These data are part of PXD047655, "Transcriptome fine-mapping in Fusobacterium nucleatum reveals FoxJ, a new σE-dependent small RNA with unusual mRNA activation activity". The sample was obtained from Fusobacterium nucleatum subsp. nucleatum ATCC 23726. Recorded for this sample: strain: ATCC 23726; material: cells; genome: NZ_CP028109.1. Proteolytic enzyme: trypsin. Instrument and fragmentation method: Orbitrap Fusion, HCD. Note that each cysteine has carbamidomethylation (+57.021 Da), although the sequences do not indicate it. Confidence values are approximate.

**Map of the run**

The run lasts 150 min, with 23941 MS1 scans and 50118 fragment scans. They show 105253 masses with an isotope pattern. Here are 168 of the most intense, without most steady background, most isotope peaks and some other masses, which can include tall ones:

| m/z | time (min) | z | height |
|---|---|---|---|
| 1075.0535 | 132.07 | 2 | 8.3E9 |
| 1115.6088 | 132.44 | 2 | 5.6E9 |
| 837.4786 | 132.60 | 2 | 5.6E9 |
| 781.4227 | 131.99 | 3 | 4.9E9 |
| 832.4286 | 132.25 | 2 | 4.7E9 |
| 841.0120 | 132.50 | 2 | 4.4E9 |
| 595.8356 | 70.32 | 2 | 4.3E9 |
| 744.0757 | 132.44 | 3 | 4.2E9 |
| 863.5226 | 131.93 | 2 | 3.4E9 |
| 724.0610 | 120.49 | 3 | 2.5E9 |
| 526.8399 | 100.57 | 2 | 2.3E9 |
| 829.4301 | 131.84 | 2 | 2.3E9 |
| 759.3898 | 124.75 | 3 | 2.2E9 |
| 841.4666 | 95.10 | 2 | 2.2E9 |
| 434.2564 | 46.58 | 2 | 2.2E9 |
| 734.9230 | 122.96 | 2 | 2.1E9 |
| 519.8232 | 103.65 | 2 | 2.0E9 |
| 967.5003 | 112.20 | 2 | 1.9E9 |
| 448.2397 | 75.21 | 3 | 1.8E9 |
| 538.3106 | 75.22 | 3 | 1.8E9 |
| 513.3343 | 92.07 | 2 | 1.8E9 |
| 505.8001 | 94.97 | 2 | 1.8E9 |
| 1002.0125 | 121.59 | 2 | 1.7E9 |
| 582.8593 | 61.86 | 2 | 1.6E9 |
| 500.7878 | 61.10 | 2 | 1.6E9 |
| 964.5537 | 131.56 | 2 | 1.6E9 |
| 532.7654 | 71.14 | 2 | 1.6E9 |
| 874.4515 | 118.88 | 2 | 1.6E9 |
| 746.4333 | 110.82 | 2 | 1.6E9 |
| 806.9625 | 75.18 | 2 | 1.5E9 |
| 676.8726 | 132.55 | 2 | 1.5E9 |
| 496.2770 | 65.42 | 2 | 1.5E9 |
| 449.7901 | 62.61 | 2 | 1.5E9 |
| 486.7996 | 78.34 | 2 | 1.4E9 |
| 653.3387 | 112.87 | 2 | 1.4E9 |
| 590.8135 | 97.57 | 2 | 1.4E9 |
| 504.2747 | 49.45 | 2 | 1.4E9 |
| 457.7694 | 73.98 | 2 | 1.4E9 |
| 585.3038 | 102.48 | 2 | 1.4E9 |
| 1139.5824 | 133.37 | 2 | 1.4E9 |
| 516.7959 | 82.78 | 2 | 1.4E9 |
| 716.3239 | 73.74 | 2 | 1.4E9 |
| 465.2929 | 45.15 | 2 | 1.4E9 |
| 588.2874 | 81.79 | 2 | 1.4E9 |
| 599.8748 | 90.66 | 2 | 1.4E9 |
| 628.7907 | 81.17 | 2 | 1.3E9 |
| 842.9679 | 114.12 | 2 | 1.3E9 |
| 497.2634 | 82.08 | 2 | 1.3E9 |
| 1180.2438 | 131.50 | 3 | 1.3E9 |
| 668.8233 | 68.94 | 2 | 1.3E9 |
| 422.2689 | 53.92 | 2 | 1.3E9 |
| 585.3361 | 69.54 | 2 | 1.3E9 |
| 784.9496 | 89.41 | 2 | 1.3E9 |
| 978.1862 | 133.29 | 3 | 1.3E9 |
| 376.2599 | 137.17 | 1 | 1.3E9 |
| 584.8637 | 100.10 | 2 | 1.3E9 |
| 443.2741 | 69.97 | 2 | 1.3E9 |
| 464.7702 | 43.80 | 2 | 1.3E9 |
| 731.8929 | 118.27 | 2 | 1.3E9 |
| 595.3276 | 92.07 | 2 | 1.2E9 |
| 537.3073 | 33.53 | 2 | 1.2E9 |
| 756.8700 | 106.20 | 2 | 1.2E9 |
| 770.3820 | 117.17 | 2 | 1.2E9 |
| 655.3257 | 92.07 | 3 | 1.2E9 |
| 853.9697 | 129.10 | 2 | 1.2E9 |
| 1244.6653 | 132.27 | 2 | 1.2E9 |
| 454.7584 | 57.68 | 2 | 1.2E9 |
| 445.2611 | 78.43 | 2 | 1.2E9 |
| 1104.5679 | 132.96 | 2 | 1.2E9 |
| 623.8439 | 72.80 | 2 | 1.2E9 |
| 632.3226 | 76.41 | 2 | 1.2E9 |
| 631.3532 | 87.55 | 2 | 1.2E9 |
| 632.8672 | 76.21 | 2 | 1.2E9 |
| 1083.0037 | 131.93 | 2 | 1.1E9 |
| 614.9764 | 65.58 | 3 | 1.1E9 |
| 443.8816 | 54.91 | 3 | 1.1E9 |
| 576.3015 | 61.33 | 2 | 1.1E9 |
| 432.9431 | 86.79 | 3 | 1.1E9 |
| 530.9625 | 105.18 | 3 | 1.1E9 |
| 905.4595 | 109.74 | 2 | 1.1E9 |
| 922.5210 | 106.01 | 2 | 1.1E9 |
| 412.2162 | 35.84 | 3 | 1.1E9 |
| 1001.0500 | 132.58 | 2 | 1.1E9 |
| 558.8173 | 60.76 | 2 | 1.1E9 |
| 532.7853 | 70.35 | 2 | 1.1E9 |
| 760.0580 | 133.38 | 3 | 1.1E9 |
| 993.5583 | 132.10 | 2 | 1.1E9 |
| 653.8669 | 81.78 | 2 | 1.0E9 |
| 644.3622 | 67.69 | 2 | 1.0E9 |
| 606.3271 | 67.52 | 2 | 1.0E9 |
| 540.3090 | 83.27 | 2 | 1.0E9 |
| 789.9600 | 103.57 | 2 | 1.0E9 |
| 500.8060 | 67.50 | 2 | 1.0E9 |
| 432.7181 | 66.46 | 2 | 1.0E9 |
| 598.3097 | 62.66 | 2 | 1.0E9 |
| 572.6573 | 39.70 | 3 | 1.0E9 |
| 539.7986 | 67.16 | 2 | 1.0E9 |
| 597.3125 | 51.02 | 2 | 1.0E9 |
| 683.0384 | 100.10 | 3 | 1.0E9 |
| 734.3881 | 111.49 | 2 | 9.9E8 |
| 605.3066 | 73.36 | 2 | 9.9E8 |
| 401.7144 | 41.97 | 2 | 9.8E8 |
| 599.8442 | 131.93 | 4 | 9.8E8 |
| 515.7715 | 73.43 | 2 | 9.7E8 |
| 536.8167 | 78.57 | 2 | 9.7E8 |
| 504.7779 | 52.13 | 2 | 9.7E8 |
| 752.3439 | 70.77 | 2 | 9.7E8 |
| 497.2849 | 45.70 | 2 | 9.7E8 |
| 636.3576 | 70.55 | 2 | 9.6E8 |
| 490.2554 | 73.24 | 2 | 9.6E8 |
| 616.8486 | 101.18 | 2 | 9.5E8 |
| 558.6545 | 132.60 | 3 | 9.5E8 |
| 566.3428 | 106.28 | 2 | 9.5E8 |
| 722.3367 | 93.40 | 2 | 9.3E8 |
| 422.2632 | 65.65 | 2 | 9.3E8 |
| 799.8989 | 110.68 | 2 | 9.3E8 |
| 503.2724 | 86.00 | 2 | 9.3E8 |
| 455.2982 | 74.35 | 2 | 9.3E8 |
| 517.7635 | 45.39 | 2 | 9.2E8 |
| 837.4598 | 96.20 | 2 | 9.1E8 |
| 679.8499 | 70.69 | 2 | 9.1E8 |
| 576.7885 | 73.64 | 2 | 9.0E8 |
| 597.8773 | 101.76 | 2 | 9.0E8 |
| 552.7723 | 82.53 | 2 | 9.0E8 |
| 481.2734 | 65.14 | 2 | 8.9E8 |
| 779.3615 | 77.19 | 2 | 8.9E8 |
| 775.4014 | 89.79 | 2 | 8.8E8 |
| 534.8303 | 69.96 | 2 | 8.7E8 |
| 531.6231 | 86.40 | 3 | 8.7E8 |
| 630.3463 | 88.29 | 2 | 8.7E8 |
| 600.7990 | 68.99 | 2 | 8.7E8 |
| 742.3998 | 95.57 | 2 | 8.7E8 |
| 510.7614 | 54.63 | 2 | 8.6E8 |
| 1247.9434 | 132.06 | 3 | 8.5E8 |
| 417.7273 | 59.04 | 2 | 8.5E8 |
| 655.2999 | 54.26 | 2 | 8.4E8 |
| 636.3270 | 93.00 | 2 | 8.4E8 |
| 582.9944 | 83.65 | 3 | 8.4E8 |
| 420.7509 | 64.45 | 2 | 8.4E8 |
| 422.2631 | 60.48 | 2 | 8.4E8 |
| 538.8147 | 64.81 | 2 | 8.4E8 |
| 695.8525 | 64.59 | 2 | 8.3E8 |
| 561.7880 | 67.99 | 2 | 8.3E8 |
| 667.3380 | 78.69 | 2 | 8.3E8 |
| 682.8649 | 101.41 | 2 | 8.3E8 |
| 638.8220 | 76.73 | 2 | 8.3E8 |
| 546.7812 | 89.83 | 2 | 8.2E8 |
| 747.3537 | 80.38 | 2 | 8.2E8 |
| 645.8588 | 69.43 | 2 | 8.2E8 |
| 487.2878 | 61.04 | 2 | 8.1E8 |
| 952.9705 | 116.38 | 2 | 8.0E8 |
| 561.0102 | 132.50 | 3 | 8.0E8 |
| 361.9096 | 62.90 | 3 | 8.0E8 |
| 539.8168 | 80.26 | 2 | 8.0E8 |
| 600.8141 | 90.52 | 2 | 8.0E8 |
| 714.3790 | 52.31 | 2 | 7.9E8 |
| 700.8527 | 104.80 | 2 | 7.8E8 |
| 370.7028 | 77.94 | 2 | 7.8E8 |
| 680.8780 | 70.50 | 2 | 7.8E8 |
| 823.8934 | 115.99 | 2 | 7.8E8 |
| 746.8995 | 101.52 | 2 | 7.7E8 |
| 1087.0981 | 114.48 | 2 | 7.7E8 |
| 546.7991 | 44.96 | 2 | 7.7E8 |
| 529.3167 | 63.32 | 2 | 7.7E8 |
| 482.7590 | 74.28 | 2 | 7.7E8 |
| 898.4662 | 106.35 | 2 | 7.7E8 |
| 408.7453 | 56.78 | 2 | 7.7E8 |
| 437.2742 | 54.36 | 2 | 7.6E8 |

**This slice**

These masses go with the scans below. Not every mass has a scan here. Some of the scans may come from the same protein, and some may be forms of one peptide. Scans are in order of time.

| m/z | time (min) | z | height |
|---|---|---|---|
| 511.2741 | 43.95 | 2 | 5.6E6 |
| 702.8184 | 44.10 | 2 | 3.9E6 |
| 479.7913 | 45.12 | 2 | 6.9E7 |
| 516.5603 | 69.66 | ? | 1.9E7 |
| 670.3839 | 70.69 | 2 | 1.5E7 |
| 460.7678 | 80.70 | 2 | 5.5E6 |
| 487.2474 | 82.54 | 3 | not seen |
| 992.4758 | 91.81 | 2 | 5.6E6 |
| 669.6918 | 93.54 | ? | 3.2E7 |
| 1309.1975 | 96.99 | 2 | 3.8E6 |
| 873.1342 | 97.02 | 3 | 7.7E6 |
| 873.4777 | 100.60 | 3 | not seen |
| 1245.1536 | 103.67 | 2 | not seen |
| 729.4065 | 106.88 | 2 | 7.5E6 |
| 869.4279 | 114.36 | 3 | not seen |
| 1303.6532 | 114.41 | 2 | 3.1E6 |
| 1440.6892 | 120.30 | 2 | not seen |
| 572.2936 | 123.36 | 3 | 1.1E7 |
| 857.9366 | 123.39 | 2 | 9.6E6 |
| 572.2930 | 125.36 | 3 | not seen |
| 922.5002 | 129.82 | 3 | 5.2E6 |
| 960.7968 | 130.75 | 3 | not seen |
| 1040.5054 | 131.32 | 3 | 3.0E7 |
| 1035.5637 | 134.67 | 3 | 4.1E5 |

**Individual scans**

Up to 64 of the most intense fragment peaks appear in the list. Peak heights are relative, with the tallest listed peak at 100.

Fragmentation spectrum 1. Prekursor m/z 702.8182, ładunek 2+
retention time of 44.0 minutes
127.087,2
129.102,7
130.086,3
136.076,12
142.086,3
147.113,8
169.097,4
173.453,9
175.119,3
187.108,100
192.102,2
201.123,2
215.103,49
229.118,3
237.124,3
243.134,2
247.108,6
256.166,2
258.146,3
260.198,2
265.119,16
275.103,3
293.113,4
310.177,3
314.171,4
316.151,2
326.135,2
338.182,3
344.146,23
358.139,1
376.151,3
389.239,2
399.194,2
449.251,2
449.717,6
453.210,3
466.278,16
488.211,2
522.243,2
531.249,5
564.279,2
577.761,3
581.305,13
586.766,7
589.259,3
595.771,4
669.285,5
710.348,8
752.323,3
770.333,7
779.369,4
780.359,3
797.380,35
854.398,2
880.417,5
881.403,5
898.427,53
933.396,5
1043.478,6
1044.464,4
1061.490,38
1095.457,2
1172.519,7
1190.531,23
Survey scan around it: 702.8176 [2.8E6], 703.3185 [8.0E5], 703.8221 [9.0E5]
Call: DVEYTSEDRYK
ID confidence: very high, 99%
Source protein: DNA repair protein RadA (radA, D5RC68)
Labelled peaks: 129.102 y1-H2O+, 130.086 y1-NH3+, 136.076 immonium Y, 147.113 y1+, 187.108 a2+, 201.123 internal VE-CO, 215.103 b2+, 229.118 internal VE, 237.124 internal YT-CO, 247.108 internal YT-H2O, 265.119 internal YT, 275.103 internal EY-H2O, 293.113 internal EY, 310.177 y2+, 316.151 a3+, 326.135 b3-H2O+, 344.146 b3+, 399.194 y6++, 449.251 y3-NH3+, 449.717 y7++, 466.278 y3+, 488.211 internal SEDR, 522.243 y8-H2O++, 531.249 y8++, 564.279 y4-NH3+, 581.305 y4+, 586.766 y9-H2O++, 595.771 y9++, 710.348 y5+, 779.369 y6-H2O+, 780.359 y6-NH3+, 797.380 y6+, 880.417 y7-H2O+, 881.403 y7-NH3+, 898.427 y7+, 1043.478 y8-H2O+, 1044.464 y8-NH3+, 1061.490 y8+, 1095.457 b9+, 1172.519 y9-H2O+, 1190.531 y9+

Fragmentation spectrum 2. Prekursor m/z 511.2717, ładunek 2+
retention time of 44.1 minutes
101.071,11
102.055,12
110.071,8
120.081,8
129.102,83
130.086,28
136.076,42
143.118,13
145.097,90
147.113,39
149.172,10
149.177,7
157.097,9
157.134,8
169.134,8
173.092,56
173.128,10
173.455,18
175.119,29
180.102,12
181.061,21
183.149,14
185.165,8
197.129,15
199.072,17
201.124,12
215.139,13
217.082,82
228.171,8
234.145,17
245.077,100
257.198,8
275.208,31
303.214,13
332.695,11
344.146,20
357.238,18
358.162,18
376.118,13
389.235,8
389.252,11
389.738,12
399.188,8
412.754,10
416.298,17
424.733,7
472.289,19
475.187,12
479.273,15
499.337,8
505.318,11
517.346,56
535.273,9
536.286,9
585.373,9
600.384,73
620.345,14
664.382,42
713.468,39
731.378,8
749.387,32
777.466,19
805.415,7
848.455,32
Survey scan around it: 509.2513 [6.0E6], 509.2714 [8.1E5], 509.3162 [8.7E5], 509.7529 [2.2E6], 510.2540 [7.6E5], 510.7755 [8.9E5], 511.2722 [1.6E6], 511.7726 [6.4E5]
Call: DELM(ox)TLRK
ID confidence: very high, 99%
Source protein: Transketolase, thiamine diphosphate binding domain protein (tkt, D5RFZ0)
Labelled peaks: 102.055 immonium E, 129.102 y1-H2O+, 130.086 y1-NH3+, 147.113 y1+, 217.082 a2+, 245.077 b2+, 303.214 y2+, 332.695 y5++, 357.238 y6-CH4SO++, 358.162 b3+, 389.235 y6++, 416.298 y3+, 479.273 parent-CH4SO++, 499.337 y4-H2O+, 517.346 y4+, 600.384 y5-CH4SO+, 664.382 y5+, 713.468 y6-CH4SO+, 777.466 y6+
Likely co-fragmented peptide: TAVEDMVKK (2+, m/z 510.77): 173.092 b2+, 275.208 y2+, 505.318 y4+, 620.345 y5+, 749.387 y6+, 848.455 y7+

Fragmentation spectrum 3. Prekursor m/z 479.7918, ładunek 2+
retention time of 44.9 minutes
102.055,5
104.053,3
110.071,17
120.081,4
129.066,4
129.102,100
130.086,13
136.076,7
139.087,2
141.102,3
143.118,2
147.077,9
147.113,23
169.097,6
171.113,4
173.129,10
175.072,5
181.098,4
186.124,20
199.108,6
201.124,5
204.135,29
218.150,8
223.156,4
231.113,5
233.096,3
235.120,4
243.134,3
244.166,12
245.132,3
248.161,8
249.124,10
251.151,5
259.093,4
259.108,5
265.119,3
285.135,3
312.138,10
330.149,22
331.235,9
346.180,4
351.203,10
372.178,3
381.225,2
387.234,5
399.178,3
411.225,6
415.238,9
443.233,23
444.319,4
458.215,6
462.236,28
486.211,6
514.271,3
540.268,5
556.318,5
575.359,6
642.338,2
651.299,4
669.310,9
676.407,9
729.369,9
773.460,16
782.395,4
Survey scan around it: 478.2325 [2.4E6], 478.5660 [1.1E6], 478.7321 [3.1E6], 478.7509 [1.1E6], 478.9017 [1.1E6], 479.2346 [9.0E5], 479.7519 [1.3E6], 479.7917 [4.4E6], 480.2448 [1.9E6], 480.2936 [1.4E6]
Call: GKPTMIIAK
ID confidence: very high, 99%
Source protein: Transketolase, thiamine diphosphate binding domain protein (tkt, D5RFZ0)
Labelled peaks: 104.053 immonium M, 129.102 y1-H2O+, 130.086 y1-NH3+, 147.113 y1+, 169.097 b2-NH3+, 186.124 b2+, 201.124 y2-NH3+, 218.150 y2+, 312.138 internal PTM-H2O, 330.149 internal PTM, 331.235 y3+, 346.180 internal TMI, 387.234 y7++, 443.233 internal PTMI, 444.319 y4+, 556.318 internal PTMII, 575.359 y5+, 676.407 y6+, 773.460 y7+
Likely co-fragmented peptide: SSIEEYTK (2+, m/z 478.73): 175.072 b2+, 248.161 y2+, 411.225 y3+, 540.268 y4+, 669.310 y5+, 782.395 y6+

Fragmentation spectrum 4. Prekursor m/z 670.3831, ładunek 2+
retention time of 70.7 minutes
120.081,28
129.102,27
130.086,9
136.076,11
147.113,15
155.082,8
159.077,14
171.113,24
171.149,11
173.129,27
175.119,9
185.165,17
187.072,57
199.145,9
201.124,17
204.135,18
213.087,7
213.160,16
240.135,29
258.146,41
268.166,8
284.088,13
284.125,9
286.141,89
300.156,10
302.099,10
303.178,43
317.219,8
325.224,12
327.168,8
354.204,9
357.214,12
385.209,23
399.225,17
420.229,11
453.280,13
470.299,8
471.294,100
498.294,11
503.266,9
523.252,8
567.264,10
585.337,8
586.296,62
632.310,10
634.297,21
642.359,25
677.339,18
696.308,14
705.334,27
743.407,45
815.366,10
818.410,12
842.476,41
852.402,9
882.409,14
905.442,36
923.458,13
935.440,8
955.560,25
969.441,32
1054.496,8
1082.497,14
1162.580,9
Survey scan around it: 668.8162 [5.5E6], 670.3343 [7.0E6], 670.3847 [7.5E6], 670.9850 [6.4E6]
Call: GEVVLVTGNPGIGK
ID confidence: very high, 99%
Source protein: DNA repair protein RadA (radA, D5RC68)
Labelled peaks: 129.102 y1-H2O+, 130.086 y1-NH3+, 147.113 y1+, 155.082 internal PG, 159.077 a2+, 171.149 internal VV-CO, 173.129 internal VT-CO, 185.165 internal VL-CO, 187.072 b2+, 199.145 internal VV, 201.124 internal VT, 204.135 y2+, 213.160 internal VL, 258.146 a3+, 268.166 internal PGI, 286.141 b3+, 317.219 y3+, 357.214 y4-NH3+, 385.209 b4+, 470.299 a5+, 471.294 y5+, 498.294 b5+, 585.337 y6+, 642.359 y7+, 743.407 y8+, 842.476 y9+, 955.560 y10+
Likely co-fragmented peptide: IGSISSVEM(ox)CIK (2+, m/z 670.33): 171.113 b2+, 420.229 y3+, 567.264 y4+, 696.308 y5+, 882.409 y7+, 969.441 y8+

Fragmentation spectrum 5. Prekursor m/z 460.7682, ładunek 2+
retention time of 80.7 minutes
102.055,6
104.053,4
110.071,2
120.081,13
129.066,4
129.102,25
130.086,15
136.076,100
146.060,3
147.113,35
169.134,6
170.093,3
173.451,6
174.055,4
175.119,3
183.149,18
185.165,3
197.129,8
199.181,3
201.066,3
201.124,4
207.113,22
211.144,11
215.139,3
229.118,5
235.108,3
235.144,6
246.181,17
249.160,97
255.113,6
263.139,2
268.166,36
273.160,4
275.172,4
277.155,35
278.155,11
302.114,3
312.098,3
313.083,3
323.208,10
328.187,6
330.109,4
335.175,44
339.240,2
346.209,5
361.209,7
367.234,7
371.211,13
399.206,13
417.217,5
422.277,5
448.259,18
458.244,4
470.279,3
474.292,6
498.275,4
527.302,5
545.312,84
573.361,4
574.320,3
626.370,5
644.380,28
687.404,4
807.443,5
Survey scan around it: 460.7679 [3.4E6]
Call: LYVPLGMK
ID confidence: very high, 99%
Source protein: DNA repair protein RadA (radA, D5RC68)
Labelled peaks: 104.053 immonium M, 129.102 y1-H2O+, 130.086 y1-NH3+, 136.076 immonium Y, 147.113 y1+, 169.134 internal VP-CO, 183.149 internal PL-CO, 197.129 internal VP, 211.144 internal PL, 235.144 internal YV-CO, 249.160 a2+, 263.139 internal YV, 268.166 internal PLG, 273.160 y5++, 277.155 b2+, 278.155 y2+, 335.175 y3+, 367.234 internal VPLG, 399.206 internal PLGM, 448.259 y4+, 545.312 y5+, 644.380 y6+, 807.443 y7+

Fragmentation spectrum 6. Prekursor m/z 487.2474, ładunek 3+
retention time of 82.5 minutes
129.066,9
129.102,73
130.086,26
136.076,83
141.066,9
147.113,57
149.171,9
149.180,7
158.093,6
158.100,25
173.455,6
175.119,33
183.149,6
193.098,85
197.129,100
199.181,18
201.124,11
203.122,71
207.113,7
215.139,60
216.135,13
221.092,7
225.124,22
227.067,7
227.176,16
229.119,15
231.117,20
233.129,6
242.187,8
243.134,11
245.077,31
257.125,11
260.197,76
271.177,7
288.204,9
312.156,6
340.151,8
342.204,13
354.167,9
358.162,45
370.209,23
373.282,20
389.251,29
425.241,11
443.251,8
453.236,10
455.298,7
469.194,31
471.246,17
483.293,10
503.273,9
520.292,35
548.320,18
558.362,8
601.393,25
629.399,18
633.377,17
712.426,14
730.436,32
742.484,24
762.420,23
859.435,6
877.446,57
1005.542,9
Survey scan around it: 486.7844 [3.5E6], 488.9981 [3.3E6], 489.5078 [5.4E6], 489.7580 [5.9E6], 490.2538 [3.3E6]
Call: GYFSKDELMTLR
ID confidence: very high, 99%
Source protein: Transketolase, thiamine diphosphate binding domain protein (tkt, D5RFZ0)
Labelled peaks: 136.076 immonium Y, 158.093 y1-NH3+, 175.119 y1+, 193.098 a2+, 221.092 b2+, 271.177 y2-NH3+, 288.204 y2+, 340.151 internal DEL-H2O, 358.162 internal DEL, 389.251 y3+, 503.273 y8++, 520.292 y4+, 633.377 y5+, 762.420 y6+, 859.435 y7-H2O+, 877.446 y7+, 1005.542 y8+

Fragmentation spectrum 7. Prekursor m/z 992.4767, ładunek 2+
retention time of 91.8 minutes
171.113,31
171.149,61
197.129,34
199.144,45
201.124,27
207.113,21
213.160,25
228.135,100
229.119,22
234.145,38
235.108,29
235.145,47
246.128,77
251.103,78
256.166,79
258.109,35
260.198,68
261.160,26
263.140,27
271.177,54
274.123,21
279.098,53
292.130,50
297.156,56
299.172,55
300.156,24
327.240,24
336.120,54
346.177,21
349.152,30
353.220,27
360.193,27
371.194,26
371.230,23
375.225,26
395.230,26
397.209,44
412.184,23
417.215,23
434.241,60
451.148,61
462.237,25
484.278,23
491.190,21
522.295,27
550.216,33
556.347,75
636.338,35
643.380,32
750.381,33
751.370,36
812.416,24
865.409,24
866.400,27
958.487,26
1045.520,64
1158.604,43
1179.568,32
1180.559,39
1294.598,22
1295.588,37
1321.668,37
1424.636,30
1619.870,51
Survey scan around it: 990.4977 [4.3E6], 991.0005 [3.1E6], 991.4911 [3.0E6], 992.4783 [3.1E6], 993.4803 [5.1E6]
Call: DYGDVLYISGEESPAQIK
ID confidence: high, 90%
Source protein: DNA repair protein RadA (radA, D5RC68)
Labelled peaks: 251.103 a2+, 260.198 y2+, 279.098 b2+, 297.156 internal PAQ, 336.120 b3+, 371.230 y3-NH3+, 451.148 b4+, 550.216 b5+, 556.347 y5+, 643.380 y6+, 958.487 y9+, 1045.520 y10+, 1158.604 y11+, 1321.668 y12+

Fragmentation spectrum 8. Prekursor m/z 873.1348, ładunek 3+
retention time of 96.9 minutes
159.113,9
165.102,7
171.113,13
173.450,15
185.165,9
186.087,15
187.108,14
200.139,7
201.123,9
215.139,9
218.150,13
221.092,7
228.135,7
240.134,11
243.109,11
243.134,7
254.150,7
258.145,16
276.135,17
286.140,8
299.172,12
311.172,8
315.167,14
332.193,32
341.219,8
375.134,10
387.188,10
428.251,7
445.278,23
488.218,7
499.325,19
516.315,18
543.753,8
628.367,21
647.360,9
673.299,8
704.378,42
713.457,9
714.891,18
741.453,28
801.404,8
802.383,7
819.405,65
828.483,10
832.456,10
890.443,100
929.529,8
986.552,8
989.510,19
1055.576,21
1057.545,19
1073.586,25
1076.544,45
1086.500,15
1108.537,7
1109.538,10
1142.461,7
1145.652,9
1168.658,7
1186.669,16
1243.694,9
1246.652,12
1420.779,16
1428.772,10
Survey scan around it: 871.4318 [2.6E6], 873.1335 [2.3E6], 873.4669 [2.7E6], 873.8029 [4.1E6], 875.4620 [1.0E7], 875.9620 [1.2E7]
Call: KLSGIEISTGSLGQGLSVAN(deam)GMALNAK
ID confidence: very high, 99%
Source protein: Transketolase, thiamine diphosphate binding domain protein (tkt, D5RFZ0)
Labelled peaks: 159.113 internal SV-CO, 171.113 internal GI, 186.087 internal GQ, 187.108 internal SV, 200.139 y2-H2O+, 201.123 y2-NH3+, 215.139 internal IE-CO, 218.150 y2+, 228.135 internal LN, 240.134 internal LSG-H2O, 243.109 internal GQG, 243.134 internal IE, 258.145 internal LSG, 286.140 internal VAN(deam), 299.172 internal LGQ, 315.167 y3-NH3+, 332.193 y3+, 375.134 internal AN(deam)GM, 387.188 internal SGIE, 428.251 y4-NH3+, 445.278 y4+, 499.325 b5+, 516.315 y5+, 628.367 b6+, 647.360 y6+, 704.378 y7+, 713.457 a7+, 714.891 b15++, 741.453 b7+, 802.383 y8-NH3+, 819.405 y8+, 828.483 b8+, 890.443 y9+, 929.529 b9+, 986.552 b10+, 989.510 y10+, 1055.576 b11-H2O+, 1073.586 b11+, 1076.544 y11+, 1168.658 b12-H2O+, 1186.669 b12+, 1243.694 b13+, 1246.652 y13+, 1428.772 b15+

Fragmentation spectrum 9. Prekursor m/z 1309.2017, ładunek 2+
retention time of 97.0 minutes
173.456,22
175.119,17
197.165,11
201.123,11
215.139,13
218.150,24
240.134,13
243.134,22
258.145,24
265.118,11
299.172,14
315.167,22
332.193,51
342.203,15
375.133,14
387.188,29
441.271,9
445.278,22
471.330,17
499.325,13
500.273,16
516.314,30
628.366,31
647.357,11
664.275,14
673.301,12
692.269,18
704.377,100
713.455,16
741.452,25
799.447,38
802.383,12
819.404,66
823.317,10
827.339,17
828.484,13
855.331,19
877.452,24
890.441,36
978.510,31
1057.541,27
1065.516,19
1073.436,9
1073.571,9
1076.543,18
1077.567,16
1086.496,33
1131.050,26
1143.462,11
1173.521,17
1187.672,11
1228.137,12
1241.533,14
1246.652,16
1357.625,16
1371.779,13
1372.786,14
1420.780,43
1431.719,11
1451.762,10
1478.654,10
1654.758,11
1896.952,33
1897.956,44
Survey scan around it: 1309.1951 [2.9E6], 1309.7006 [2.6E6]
Same neutral mass as scan 8, at another charge and at about the same time. The peaks in common include that scan's y4+, y5+, y6+, y7+, y8+, y9+, y11+ and y13+.
Call: KLSGIEISTGSLGQGLSVAN(deam)GMALNAK
ID confidence: very high, 99%
Source protein: Transketolase, thiamine diphosphate binding domain protein (tkt, D5RFZ0)
Labelled peaks: 201.123 y2-NH3+, 218.150 y2+, 240.134 internal LSG-H2O, 258.145 internal LSG, 299.172 internal LGQ, 315.167 y3-NH3+, 332.193 y3+, 375.133 internal AN(deam)GM, 387.188 internal SGIE, 445.278 y4+, 471.330 a5+, 499.325 b5+, 516.314 y5+, 628.366 b6+, 647.357 y6+, 704.377 y7+, 713.455 a7+, 741.452 b7+, 802.383 y8-NH3+, 819.404 y8+, 828.484 b8+, 890.441 y9+, 1076.543 y11+, 1246.652 y13+, 1431.719 y15+

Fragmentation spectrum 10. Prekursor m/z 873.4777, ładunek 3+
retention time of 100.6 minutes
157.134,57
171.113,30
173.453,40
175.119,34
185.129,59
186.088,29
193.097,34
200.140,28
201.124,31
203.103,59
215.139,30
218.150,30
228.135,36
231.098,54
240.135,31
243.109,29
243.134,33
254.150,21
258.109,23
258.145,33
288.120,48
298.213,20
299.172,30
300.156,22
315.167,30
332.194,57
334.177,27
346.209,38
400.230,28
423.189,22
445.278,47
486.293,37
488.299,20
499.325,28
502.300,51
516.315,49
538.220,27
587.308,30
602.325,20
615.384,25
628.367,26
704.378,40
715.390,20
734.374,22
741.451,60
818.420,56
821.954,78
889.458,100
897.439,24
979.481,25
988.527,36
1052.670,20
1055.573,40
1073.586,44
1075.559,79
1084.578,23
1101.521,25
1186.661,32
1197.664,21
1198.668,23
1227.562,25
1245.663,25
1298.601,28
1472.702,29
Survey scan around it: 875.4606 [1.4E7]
Call: KLSGIEISTGSLGQGLSVANGMALNAK with an M+2 precursor
ID confidence: very high, 98%
Source protein: Transketolase, thiamine diphosphate binding domain protein (tkt, D5RFZ0)
Labelled peaks: 200.140 y2-H2O+, 201.124 y2-NH3+, 218.150 y2+, 240.135 internal LSG-H2O, 243.109 internal GQG, 258.145 internal LSG, 299.172 internal LGQ, 300.156 internal GIE, 315.167 y3-NH3+, 332.194 y3+, 445.278 y4+, 499.325 b5+, 516.315 y5+, 628.367 b6+, 704.378 y7+, 741.451 b7+, 818.420 y8+, 889.458 y9+, 988.527 y10+, 1055.573 b11-H2O+, 1073.586 b11+, 1075.559 y11+, 1186.661 b12+, 1245.663 y13+

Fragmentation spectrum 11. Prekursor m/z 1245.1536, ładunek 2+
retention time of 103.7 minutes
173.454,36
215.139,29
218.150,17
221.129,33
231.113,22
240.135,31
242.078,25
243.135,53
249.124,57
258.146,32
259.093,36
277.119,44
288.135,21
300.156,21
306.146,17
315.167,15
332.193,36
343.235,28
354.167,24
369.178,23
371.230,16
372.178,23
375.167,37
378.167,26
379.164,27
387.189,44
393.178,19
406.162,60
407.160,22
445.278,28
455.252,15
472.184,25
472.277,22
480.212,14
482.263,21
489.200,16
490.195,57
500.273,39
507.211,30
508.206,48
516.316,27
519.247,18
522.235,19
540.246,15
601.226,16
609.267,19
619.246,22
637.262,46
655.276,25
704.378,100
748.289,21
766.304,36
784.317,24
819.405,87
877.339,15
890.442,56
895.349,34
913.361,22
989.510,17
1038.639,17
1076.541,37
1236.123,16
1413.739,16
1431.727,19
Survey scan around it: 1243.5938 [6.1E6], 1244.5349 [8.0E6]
Compared with scan 8, the neutral mass is about 128.09 Da lighter. Shared peaks include scan 8's y3+, y4+, y5+, y7+, y8+, y9+, y10+ and y11+. Shifted by that mass: that scan's b5+ to 371.230 (b4+ here), b6+ to 500.273 (b5+ here).
Call: LSGIEISTGSLGQGLSVAN(deam)GMALNAK
ID confidence: very high, 99%
Source protein: Transketolase, thiamine diphosphate binding domain protein (tkt, D5RFZ0)
Labelled peaks: 218.150 y2+, 240.135 b3-H2O+, 258.146 b3+, 300.156 internal GIE, 315.167 y3-NH3+, 332.193 y3+, 343.235 a4+, 371.230 b4+, 387.189 internal SGIE, 445.278 y4+, 472.277 a5+, 482.263 b5-H2O+, 500.273 b5+, 516.316 y5+, 704.378 y7+, 819.405 y8+, 890.442 y9+, 989.510 y10+, 1076.541 y11+, 1431.727 y15+

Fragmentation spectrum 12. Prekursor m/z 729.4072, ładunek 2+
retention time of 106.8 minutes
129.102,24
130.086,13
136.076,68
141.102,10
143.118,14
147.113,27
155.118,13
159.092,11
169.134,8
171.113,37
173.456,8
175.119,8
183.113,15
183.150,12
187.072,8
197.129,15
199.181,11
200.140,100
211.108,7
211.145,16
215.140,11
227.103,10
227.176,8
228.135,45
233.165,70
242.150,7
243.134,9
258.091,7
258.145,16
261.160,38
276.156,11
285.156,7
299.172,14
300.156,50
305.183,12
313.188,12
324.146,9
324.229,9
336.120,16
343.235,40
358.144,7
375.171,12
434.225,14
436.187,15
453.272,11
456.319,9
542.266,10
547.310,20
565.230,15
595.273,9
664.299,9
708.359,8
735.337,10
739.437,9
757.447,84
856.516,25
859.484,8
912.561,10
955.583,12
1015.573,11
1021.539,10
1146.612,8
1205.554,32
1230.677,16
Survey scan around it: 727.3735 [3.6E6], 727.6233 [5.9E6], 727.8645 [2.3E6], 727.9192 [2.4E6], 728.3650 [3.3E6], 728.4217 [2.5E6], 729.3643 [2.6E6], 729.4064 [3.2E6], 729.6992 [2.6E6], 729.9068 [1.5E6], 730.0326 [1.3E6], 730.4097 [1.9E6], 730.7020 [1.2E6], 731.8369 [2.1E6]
Call: NIGSMVVPILEGTK
ID confidence: very high, 99%
Source protein: DNA repair protein RadA (radA, D5RC68)
Labelled peaks: 129.102 y1-H2O+, 130.086 y1-NH3+, 147.113 y1+, 200.140 a2+, 211.108 b2-NH3+, 228.135 b2+, 258.145 internal IGS, 285.156 b3+, 300.156 internal LEG, 305.183 y3+, 324.229 internal PIL, 375.171 internal GSMV, 434.225 y4+, 453.272 internal PILE, 547.310 y5+, 739.437 y7-H2O+, 757.447 y7+, 856.516 y8+, 955.583 y9+, 1230.677 y12+
Likely co-fragmented peptide: FLVAVQWHPEMLAVECEK (3+, m/z 729.37): 261.160 b2+, 276.156 y2+, 436.187 y3+, 565.230 y4+, 664.299 y5+, 735.337 y6+, 1205.554 y10+

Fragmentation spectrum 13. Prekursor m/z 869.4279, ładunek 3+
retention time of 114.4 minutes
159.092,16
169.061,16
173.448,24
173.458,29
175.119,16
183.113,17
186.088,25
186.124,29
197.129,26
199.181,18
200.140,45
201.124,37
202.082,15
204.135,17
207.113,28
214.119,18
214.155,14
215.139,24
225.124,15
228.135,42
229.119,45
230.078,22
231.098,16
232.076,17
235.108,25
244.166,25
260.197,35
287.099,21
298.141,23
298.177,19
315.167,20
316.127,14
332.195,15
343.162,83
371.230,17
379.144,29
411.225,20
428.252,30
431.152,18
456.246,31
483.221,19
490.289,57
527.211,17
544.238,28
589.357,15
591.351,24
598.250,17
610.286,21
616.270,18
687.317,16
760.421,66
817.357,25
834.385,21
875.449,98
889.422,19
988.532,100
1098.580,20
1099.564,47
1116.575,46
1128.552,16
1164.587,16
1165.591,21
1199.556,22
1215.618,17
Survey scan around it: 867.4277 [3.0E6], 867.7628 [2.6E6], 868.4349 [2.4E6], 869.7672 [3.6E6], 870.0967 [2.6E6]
Call: LDNLCAFLDSNNLQIDGNVTEIK
ID confidence: very high, 99%
Source protein: Transketolase, thiamine diphosphate binding domain protein (tkt, D5RFZ0)
Labelled peaks: 186.124 internal NV-CO, 200.140 internal NL-CO, 201.124 a2+, 202.082 internal SN, 214.119 internal NV, 228.135 internal NL, 229.119 b2+, 230.078 internal DN, 231.098 internal TE, 232.076 internal CA, 260.197 y2+, 287.099 internal DGN, 315.167 a3+, 316.127 internal SNN, 332.195 internal AFL, 343.162 b3+, 371.230 y3-H2O+, 379.144 internal CAF, 428.252 a4+, 431.152 internal DSNN, 456.246 b4+, 490.289 y4+, 589.357 y5+, 687.317 b6+, 760.421 y7+, 817.357 b7-NH3+, 834.385 b7+, 875.449 y8+, 988.532 y9+, 1098.580 y10-H2O+, 1099.564 y10-NH3+

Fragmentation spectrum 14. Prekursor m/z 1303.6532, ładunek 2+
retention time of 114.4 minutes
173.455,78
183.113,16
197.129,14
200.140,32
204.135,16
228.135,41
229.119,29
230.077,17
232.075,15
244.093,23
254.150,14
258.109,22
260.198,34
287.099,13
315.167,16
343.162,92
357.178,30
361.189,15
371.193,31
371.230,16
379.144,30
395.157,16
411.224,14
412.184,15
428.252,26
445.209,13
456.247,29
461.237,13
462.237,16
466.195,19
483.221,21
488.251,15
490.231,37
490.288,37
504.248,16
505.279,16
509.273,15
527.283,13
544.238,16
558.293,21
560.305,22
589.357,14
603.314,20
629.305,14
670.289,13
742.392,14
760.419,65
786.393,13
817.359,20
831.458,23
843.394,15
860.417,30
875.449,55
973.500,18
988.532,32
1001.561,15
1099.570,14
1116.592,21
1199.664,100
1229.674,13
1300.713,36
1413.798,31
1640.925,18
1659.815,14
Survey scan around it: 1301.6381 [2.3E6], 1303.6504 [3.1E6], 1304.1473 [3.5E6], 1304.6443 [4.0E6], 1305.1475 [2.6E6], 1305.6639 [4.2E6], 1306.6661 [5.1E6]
The same neutral mass as scan 13, at another charge and at about the same time. Recurring here: scan 13's b3+, b4+, y2+, y4+, y5+, y7+, y8+ and y9+.
Call: LDNLCAFLDSNNLQIDGNVTEIK
ID confidence: high, 85%
Runners-up: other (very low, 15%)
Source protein: Transketolase, thiamine diphosphate binding domain protein (tkt, D5RFZ0)
Labelled peaks: 229.119 b2+, 260.198 y2+, 287.099 internal DGN, 315.167 a3+, 343.162 b3+, 357.178 internal QID, 371.230 y3-H2O+, 379.144 internal CAF, 428.252 a4+, 456.247 b4+, 490.288 y4+, 589.357 y5+, 670.289 b6-NH3+, 760.419 y7+, 817.359 b7-NH3+, 875.449 y8+, 988.532 y9+, 1099.570 y10-NH3+, 1116.592 y10+, 1229.674 y11+, 1659.815 y15+

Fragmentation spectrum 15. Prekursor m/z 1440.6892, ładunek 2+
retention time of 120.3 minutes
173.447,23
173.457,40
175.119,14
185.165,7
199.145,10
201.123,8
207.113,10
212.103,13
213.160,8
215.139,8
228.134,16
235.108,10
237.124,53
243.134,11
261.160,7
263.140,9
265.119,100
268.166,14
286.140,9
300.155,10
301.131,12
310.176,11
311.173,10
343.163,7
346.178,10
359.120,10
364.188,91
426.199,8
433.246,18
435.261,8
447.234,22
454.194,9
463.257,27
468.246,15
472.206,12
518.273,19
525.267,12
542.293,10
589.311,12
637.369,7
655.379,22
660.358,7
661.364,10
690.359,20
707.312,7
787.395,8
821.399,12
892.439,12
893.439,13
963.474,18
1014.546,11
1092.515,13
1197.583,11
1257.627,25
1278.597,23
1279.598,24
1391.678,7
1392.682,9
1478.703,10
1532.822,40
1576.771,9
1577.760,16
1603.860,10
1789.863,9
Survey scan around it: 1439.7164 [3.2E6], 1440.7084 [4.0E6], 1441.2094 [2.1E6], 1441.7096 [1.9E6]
Call: TYVVLGDGEIQEGQIWEAAMTAAHYK
ID confidence: high, 95%
Source protein: Transketolase, thiamine diphosphate binding domain protein (tkt, D5RFZ0)
Labelled peaks: 185.165 internal VL-CO, 199.145 internal VV, 213.160 internal VL, 215.139 internal EI-CO, 237.124 a2+, 243.134 internal EI, 263.140 internal YV, 265.119 b2+, 286.140 internal LGD, 300.155 internal GEI, 301.131 internal HY, 310.176 y2+, 343.163 internal LGDG, 346.178 b3-H2O+, 359.120 internal GDGE, 364.188 b3+, 435.261 a4+, 447.234 y3+, 463.257 b4+, 518.273 y4+, 589.311 y5+, 690.359 y6+, 787.395 b8-H2O+, 821.399 y7+, 892.439 y8+, 893.439 y8+ isotope, 963.474 y9+, 1092.515 y10+, 1278.597 y11+, 1279.598 y11+ isotope, 1391.678 y12+, 1392.682 y12+ isotope, 1576.771 y14+

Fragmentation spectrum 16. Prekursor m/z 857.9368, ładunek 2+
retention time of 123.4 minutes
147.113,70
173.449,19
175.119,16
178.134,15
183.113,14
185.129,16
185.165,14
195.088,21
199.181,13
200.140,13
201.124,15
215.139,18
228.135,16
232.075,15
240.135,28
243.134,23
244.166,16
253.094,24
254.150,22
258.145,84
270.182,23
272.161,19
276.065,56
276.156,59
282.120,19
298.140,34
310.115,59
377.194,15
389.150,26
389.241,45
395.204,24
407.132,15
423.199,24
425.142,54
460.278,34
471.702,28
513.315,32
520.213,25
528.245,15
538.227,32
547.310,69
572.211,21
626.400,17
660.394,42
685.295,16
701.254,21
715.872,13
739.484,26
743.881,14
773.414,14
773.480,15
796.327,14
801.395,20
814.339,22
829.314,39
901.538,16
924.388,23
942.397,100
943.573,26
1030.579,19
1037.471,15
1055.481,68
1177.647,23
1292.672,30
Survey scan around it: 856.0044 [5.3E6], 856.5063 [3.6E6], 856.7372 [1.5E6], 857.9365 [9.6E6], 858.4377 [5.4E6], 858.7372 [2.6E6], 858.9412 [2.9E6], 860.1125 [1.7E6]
Call: IDGHDFEQILSALEK
ID confidence: very high, 99%
Source protein: Transketolase, thiamine diphosphate binding domain protein (tkt, D5RFZ0)
Labelled peaks: 147.113 y1+, 185.129 internal AL, 195.088 internal GH, 201.124 a2+, 215.139 internal LE-CO, 243.134 internal LE, 253.094 internal HD, 254.150 internal LSA-H2O, 258.145 a3+, 272.161 internal LSA, 276.156 y2+, 310.115 internal DGH, 389.241 y3+, 395.204 a4+, 423.199 b4+, 425.142 internal DGHD, 460.278 y4+, 471.702 b8++, 520.213 b5-H2O+, 528.245 b9++, 538.227 b5+, 547.310 y5+, 660.394 y6+, 685.295 b6+, 743.881 y13++, 773.480 y7+, 796.327 b7-H2O+, 801.395 y14++, 814.339 b7+, 901.538 y8+, 924.388 b8-H2O+, 942.397 b8+, 1030.579 y9+, 1037.471 b9-H2O+, 1055.481 b9+, 1177.647 y10+, 1292.672 y11+

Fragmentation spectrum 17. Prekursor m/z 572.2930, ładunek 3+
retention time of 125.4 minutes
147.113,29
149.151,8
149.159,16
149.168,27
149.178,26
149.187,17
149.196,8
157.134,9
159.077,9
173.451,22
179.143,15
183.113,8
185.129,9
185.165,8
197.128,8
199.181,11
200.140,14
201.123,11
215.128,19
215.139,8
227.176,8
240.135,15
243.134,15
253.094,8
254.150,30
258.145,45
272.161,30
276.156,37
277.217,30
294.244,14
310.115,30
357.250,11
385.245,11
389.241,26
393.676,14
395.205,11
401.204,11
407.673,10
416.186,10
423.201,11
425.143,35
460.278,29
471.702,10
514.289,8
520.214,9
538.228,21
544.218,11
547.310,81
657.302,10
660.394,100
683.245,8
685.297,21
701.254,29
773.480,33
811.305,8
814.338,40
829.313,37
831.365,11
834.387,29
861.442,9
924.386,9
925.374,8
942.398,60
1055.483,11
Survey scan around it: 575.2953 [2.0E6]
The same neutral mass as scan 16, at another charge, but 2 min later. Recurring here: that scan's b9+, y1+, y2+, y3+, y4+, y5+, y6+ and y7+.
Call: IDGHDFEQILSALEK
ID confidence: very high, 99%
Source protein: Transketolase, thiamine diphosphate binding domain protein (tkt, D5RFZ0)
Labelled peaks: 147.113 y1+, 157.134 internal AL-CO, 159.077 internal SA, 185.129 internal AL, 199.181 internal IL-CO, 201.123 a2+, 215.139 internal LE-CO, 227.176 internal IL, 243.134 internal LE, 253.094 internal HD, 254.150 internal LSA-H2O, 258.145 a3+, 272.161 internal LSA, 276.156 y2+, 310.115 internal DGH, 385.245 internal ILSA, 389.241 y3+, 395.205 a4+, 401.204 internal SALE, 407.673 b7++, 423.201 b4+, 425.143 internal DGHD, 460.278 y4+, 471.702 b8++, 520.214 b5-H2O+, 538.228 b5+, 547.310 y5+, 657.302 a6+, 660.394 y6+, 685.297 b6+, 773.480 y7+, 814.338 b7+, 924.386 b8-H2O+, 925.374 b8-NH3+, 942.398 b8+, 1055.483 b9+

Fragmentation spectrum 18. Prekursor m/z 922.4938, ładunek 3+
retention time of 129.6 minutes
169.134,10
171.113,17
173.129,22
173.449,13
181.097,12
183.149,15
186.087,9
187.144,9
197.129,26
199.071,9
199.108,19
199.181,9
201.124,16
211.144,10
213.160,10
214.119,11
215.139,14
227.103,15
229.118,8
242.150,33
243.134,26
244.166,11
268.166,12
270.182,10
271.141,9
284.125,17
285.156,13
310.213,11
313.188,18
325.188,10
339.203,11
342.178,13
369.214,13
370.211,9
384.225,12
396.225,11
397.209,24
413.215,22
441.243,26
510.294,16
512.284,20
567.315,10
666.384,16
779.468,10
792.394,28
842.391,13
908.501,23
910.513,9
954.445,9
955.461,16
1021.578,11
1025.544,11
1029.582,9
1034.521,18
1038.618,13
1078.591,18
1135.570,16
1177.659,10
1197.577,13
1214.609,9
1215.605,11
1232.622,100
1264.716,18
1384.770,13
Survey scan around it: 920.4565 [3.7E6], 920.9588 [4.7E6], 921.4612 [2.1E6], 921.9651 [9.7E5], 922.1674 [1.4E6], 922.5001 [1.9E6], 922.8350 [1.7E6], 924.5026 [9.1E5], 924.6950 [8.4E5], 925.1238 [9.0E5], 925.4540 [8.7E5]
Call: none found
Seems to contain ions of: AAVAAGAPEGLIGVIEIPTIEGTNELMK (3+, m/z 922.17): 242.150 b3+, 313.188 b4+, 384.225 b5+, 441.243 b6+, 512.284 b7+, 792.394 y7+, 1034.521 y9+, 1078.591 b13+, 1135.570 y10+, 1177.659 b14+, 1232.622 y11+

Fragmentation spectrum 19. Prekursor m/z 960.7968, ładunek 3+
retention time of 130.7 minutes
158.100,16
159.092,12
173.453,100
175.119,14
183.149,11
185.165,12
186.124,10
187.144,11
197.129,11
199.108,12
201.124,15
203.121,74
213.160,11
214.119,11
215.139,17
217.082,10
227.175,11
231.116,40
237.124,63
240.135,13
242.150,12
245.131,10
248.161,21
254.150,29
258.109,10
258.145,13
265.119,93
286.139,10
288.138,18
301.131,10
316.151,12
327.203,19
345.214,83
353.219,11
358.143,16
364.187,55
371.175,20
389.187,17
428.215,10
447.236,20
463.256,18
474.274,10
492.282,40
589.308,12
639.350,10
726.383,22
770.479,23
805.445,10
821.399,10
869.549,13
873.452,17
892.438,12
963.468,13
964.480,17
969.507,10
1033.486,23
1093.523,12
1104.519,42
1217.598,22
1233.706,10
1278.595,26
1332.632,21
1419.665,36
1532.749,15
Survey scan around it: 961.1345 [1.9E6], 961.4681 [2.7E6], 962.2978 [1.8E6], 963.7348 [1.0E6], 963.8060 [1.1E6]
The same neutral mass as scan 15, at another charge, but 10 min later. Shared peaks include that scan's b3+, b4+, y3+, y5+, y7+, y8+, y9+ and y11+.
Call: TYVVLGDGEIQEGQIWEAAMTAAHYK
ID confidence: moderate, 75%
Runners-up: TYVILGDGEVQEGQIWEAAMTAAHYK (very low, 10%)
Source protein: Transketolase, thiamine diphosphate binding domain protein (tkt, D5RFZ0), if the peptide is right
Labelled peaks (first sequence): 159.092 immonium W, 237.124 a2+, 265.119 b2+, 286.139 internal LGD, 364.187 b3+, 428.215 internal GEIQ, 447.236 y3+, 463.256 b4+, 589.308 y5+, 821.399 y7+, 892.438 y8+, 963.468 y9+, 1278.595 y11+

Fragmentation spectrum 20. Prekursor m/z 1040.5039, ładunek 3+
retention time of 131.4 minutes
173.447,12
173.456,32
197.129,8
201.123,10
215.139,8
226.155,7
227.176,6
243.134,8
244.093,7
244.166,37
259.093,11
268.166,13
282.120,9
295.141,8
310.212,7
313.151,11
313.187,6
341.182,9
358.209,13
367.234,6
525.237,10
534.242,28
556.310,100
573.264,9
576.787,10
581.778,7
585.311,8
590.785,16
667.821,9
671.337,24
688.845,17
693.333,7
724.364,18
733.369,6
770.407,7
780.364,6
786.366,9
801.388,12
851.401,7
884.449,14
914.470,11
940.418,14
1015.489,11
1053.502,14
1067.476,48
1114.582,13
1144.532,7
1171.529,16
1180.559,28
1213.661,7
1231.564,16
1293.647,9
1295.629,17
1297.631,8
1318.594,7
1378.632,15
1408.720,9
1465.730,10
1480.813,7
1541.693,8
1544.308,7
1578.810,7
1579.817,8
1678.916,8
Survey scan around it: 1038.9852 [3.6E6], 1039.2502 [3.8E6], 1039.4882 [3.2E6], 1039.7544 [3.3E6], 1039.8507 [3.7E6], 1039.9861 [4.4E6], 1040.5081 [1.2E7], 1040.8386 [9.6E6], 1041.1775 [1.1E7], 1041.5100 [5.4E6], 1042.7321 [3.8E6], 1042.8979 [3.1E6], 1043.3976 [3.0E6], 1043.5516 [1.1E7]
Call: SGHPGGSLSATDILTALYFSEMNVDPTNPK
ID confidence: very high, 99%
Source protein: Transketolase, thiamine diphosphate binding domain protein (tkt, D5RFZ0)
Labelled peaks: 197.129 internal LT-H2O, 201.123 internal SL, 215.139 internal LT, 226.155 y2-H2O+, 227.176 internal IL, 244.166 y2+, 282.120 b3+, 295.141 internal PTN-H2O, 313.151 internal PTN, 341.182 y3-NH3+, 358.209 y3+, 525.237 b12-H2O++, 534.242 b12++, 556.310 y5+, 581.778 b13-H2O++, 590.785 b13++, 671.337 y6+, 688.845 b15-H2O++, 693.333 b8+, 724.364 b16-H2O++, 733.369 b16++, 770.407 y7+, 780.364 b9+, 851.401 b10+, 884.449 y8+, 1015.489 y9+, 1067.476 b12+, 1144.532 y10+, 1180.559 b13+, 1231.564 y11+, 1293.647 b14+, 1378.632 y12+, 1465.730 b16+, 1541.693 y13+, 1578.810 b17+, 1579.817 b17+ isotope

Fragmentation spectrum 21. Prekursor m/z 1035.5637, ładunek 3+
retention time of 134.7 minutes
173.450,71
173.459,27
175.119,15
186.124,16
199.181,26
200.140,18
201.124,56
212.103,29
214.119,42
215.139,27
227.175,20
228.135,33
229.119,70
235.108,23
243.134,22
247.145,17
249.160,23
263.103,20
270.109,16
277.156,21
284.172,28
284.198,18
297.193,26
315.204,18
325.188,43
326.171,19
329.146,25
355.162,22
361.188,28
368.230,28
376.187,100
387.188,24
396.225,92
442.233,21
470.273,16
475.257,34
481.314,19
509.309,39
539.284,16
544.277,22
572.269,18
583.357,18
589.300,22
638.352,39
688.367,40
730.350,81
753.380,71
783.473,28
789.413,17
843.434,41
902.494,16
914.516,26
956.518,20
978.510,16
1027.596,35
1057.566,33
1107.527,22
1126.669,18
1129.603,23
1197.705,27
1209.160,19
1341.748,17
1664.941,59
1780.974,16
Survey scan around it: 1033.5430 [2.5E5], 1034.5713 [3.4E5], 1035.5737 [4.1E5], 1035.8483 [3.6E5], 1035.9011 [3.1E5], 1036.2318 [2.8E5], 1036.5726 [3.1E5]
Call: DLFVNVPGGLAIEDPAADLAVLMSILSVHK
ID confidence: high, 90%
Source protein: DNA repair protein RadA (radA, D5RC68)
Labelled peaks: 201.124 a2+, 212.103 internal PGG, 228.135 internal GGL, 229.119 b2+, 284.172 y2+, 284.198 internal LAV, 325.188 internal PGGL, 355.162 internal DPAA, 361.188 internal FVN, 376.187 b3+, 396.225 internal PGGLA, 470.273 y4+, 475.257 b4+, 509.309 internal PGGLAI, 539.284 internal PAADLA, 572.269 b5-NH3+, 583.357 y5+, 589.300 b5+, 688.367 b6+, 783.473 y7+, 914.516 y8+, 1027.596 y9+, 1126.669 y10+, 1197.705 y11+, 1209.160 y24++, 1664.941 y16+

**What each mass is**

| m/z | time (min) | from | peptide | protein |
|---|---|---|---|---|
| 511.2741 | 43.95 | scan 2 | DELM(ox)TLRK | tkt |
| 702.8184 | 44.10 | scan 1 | DVEYTSEDRYK | radA |
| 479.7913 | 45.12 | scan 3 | GKPTMIIAK | tkt |
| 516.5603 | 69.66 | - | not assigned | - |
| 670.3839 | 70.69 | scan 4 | GEVVLVTGNPGIGK | radA |
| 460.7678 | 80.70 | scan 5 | LYVPLGMK | radA |
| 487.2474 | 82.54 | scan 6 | GYFSKDELMTLR | tkt |
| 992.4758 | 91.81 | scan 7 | DYGDVLYISGEESPAQIK | radA |
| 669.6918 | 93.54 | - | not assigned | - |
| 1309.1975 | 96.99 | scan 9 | KLSGIEISTGSLGQGLSVAN(deam)GMALNAK | tkt |
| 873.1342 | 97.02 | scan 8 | KLSGIEISTGSLGQGLSVAN(deam)GMALNAK | tkt |
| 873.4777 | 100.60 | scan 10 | KLSGIEISTGSLGQGLSVANGMALNAK with an M+2 precursor | tkt |
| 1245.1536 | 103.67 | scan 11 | LSGIEISTGSLGQGLSVAN(deam)GMALNAK | tkt |
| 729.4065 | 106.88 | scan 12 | NIGSMVVPILEGTK | radA |
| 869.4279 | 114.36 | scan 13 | LDNLCAFLDSNNLQIDGNVTEIK | tkt |
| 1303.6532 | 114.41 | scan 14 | LDNLCAFLDSNNLQIDGNVTEIK | tkt |
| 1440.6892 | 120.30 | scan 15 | TYVVLGDGEIQEGQIWEAAMTAAHYK | tkt |
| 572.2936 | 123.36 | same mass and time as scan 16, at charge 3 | IDGHDFEQILSALEK | tkt |
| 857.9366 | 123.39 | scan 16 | IDGHDFEQILSALEK | tkt |
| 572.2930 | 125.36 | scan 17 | IDGHDFEQILSALEK | tkt |
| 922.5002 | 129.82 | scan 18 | not assigned | - |
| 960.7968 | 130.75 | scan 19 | TYVVLGDGEIQEGQIWEAAMTAAHYK (uncertain) | tkt, if the peptide is right |
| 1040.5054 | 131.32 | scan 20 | SGHPGGSLSATDILTALYFSEMNVDPTNPK | tkt |
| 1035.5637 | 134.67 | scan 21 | DLFVNVPGGLAIEDPAADLAVLMSILSVHK | radA |

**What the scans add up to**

- Scans 1, 4, 5, 7, 12 and 21: 6 peptides of DNA repair protein RadA (radA, D5RC68). These scans cover residues 57-67, 84-97, 110-127, 284-297 and 338-375 of its 452 residues.
- Scans 2, 3, 6, 8, 9, 10, 11, 13, 14, 15, 16, 17 and 20: 9 peptides of Transketolase, thiamine diphosphate binding domain protein (tkt, D5RFZ0). These scans cover residues 27-56, 82-94, 107-133, 141-189, 208-222 and 228-236 of its 270 residues. Scan 19 may belong here too.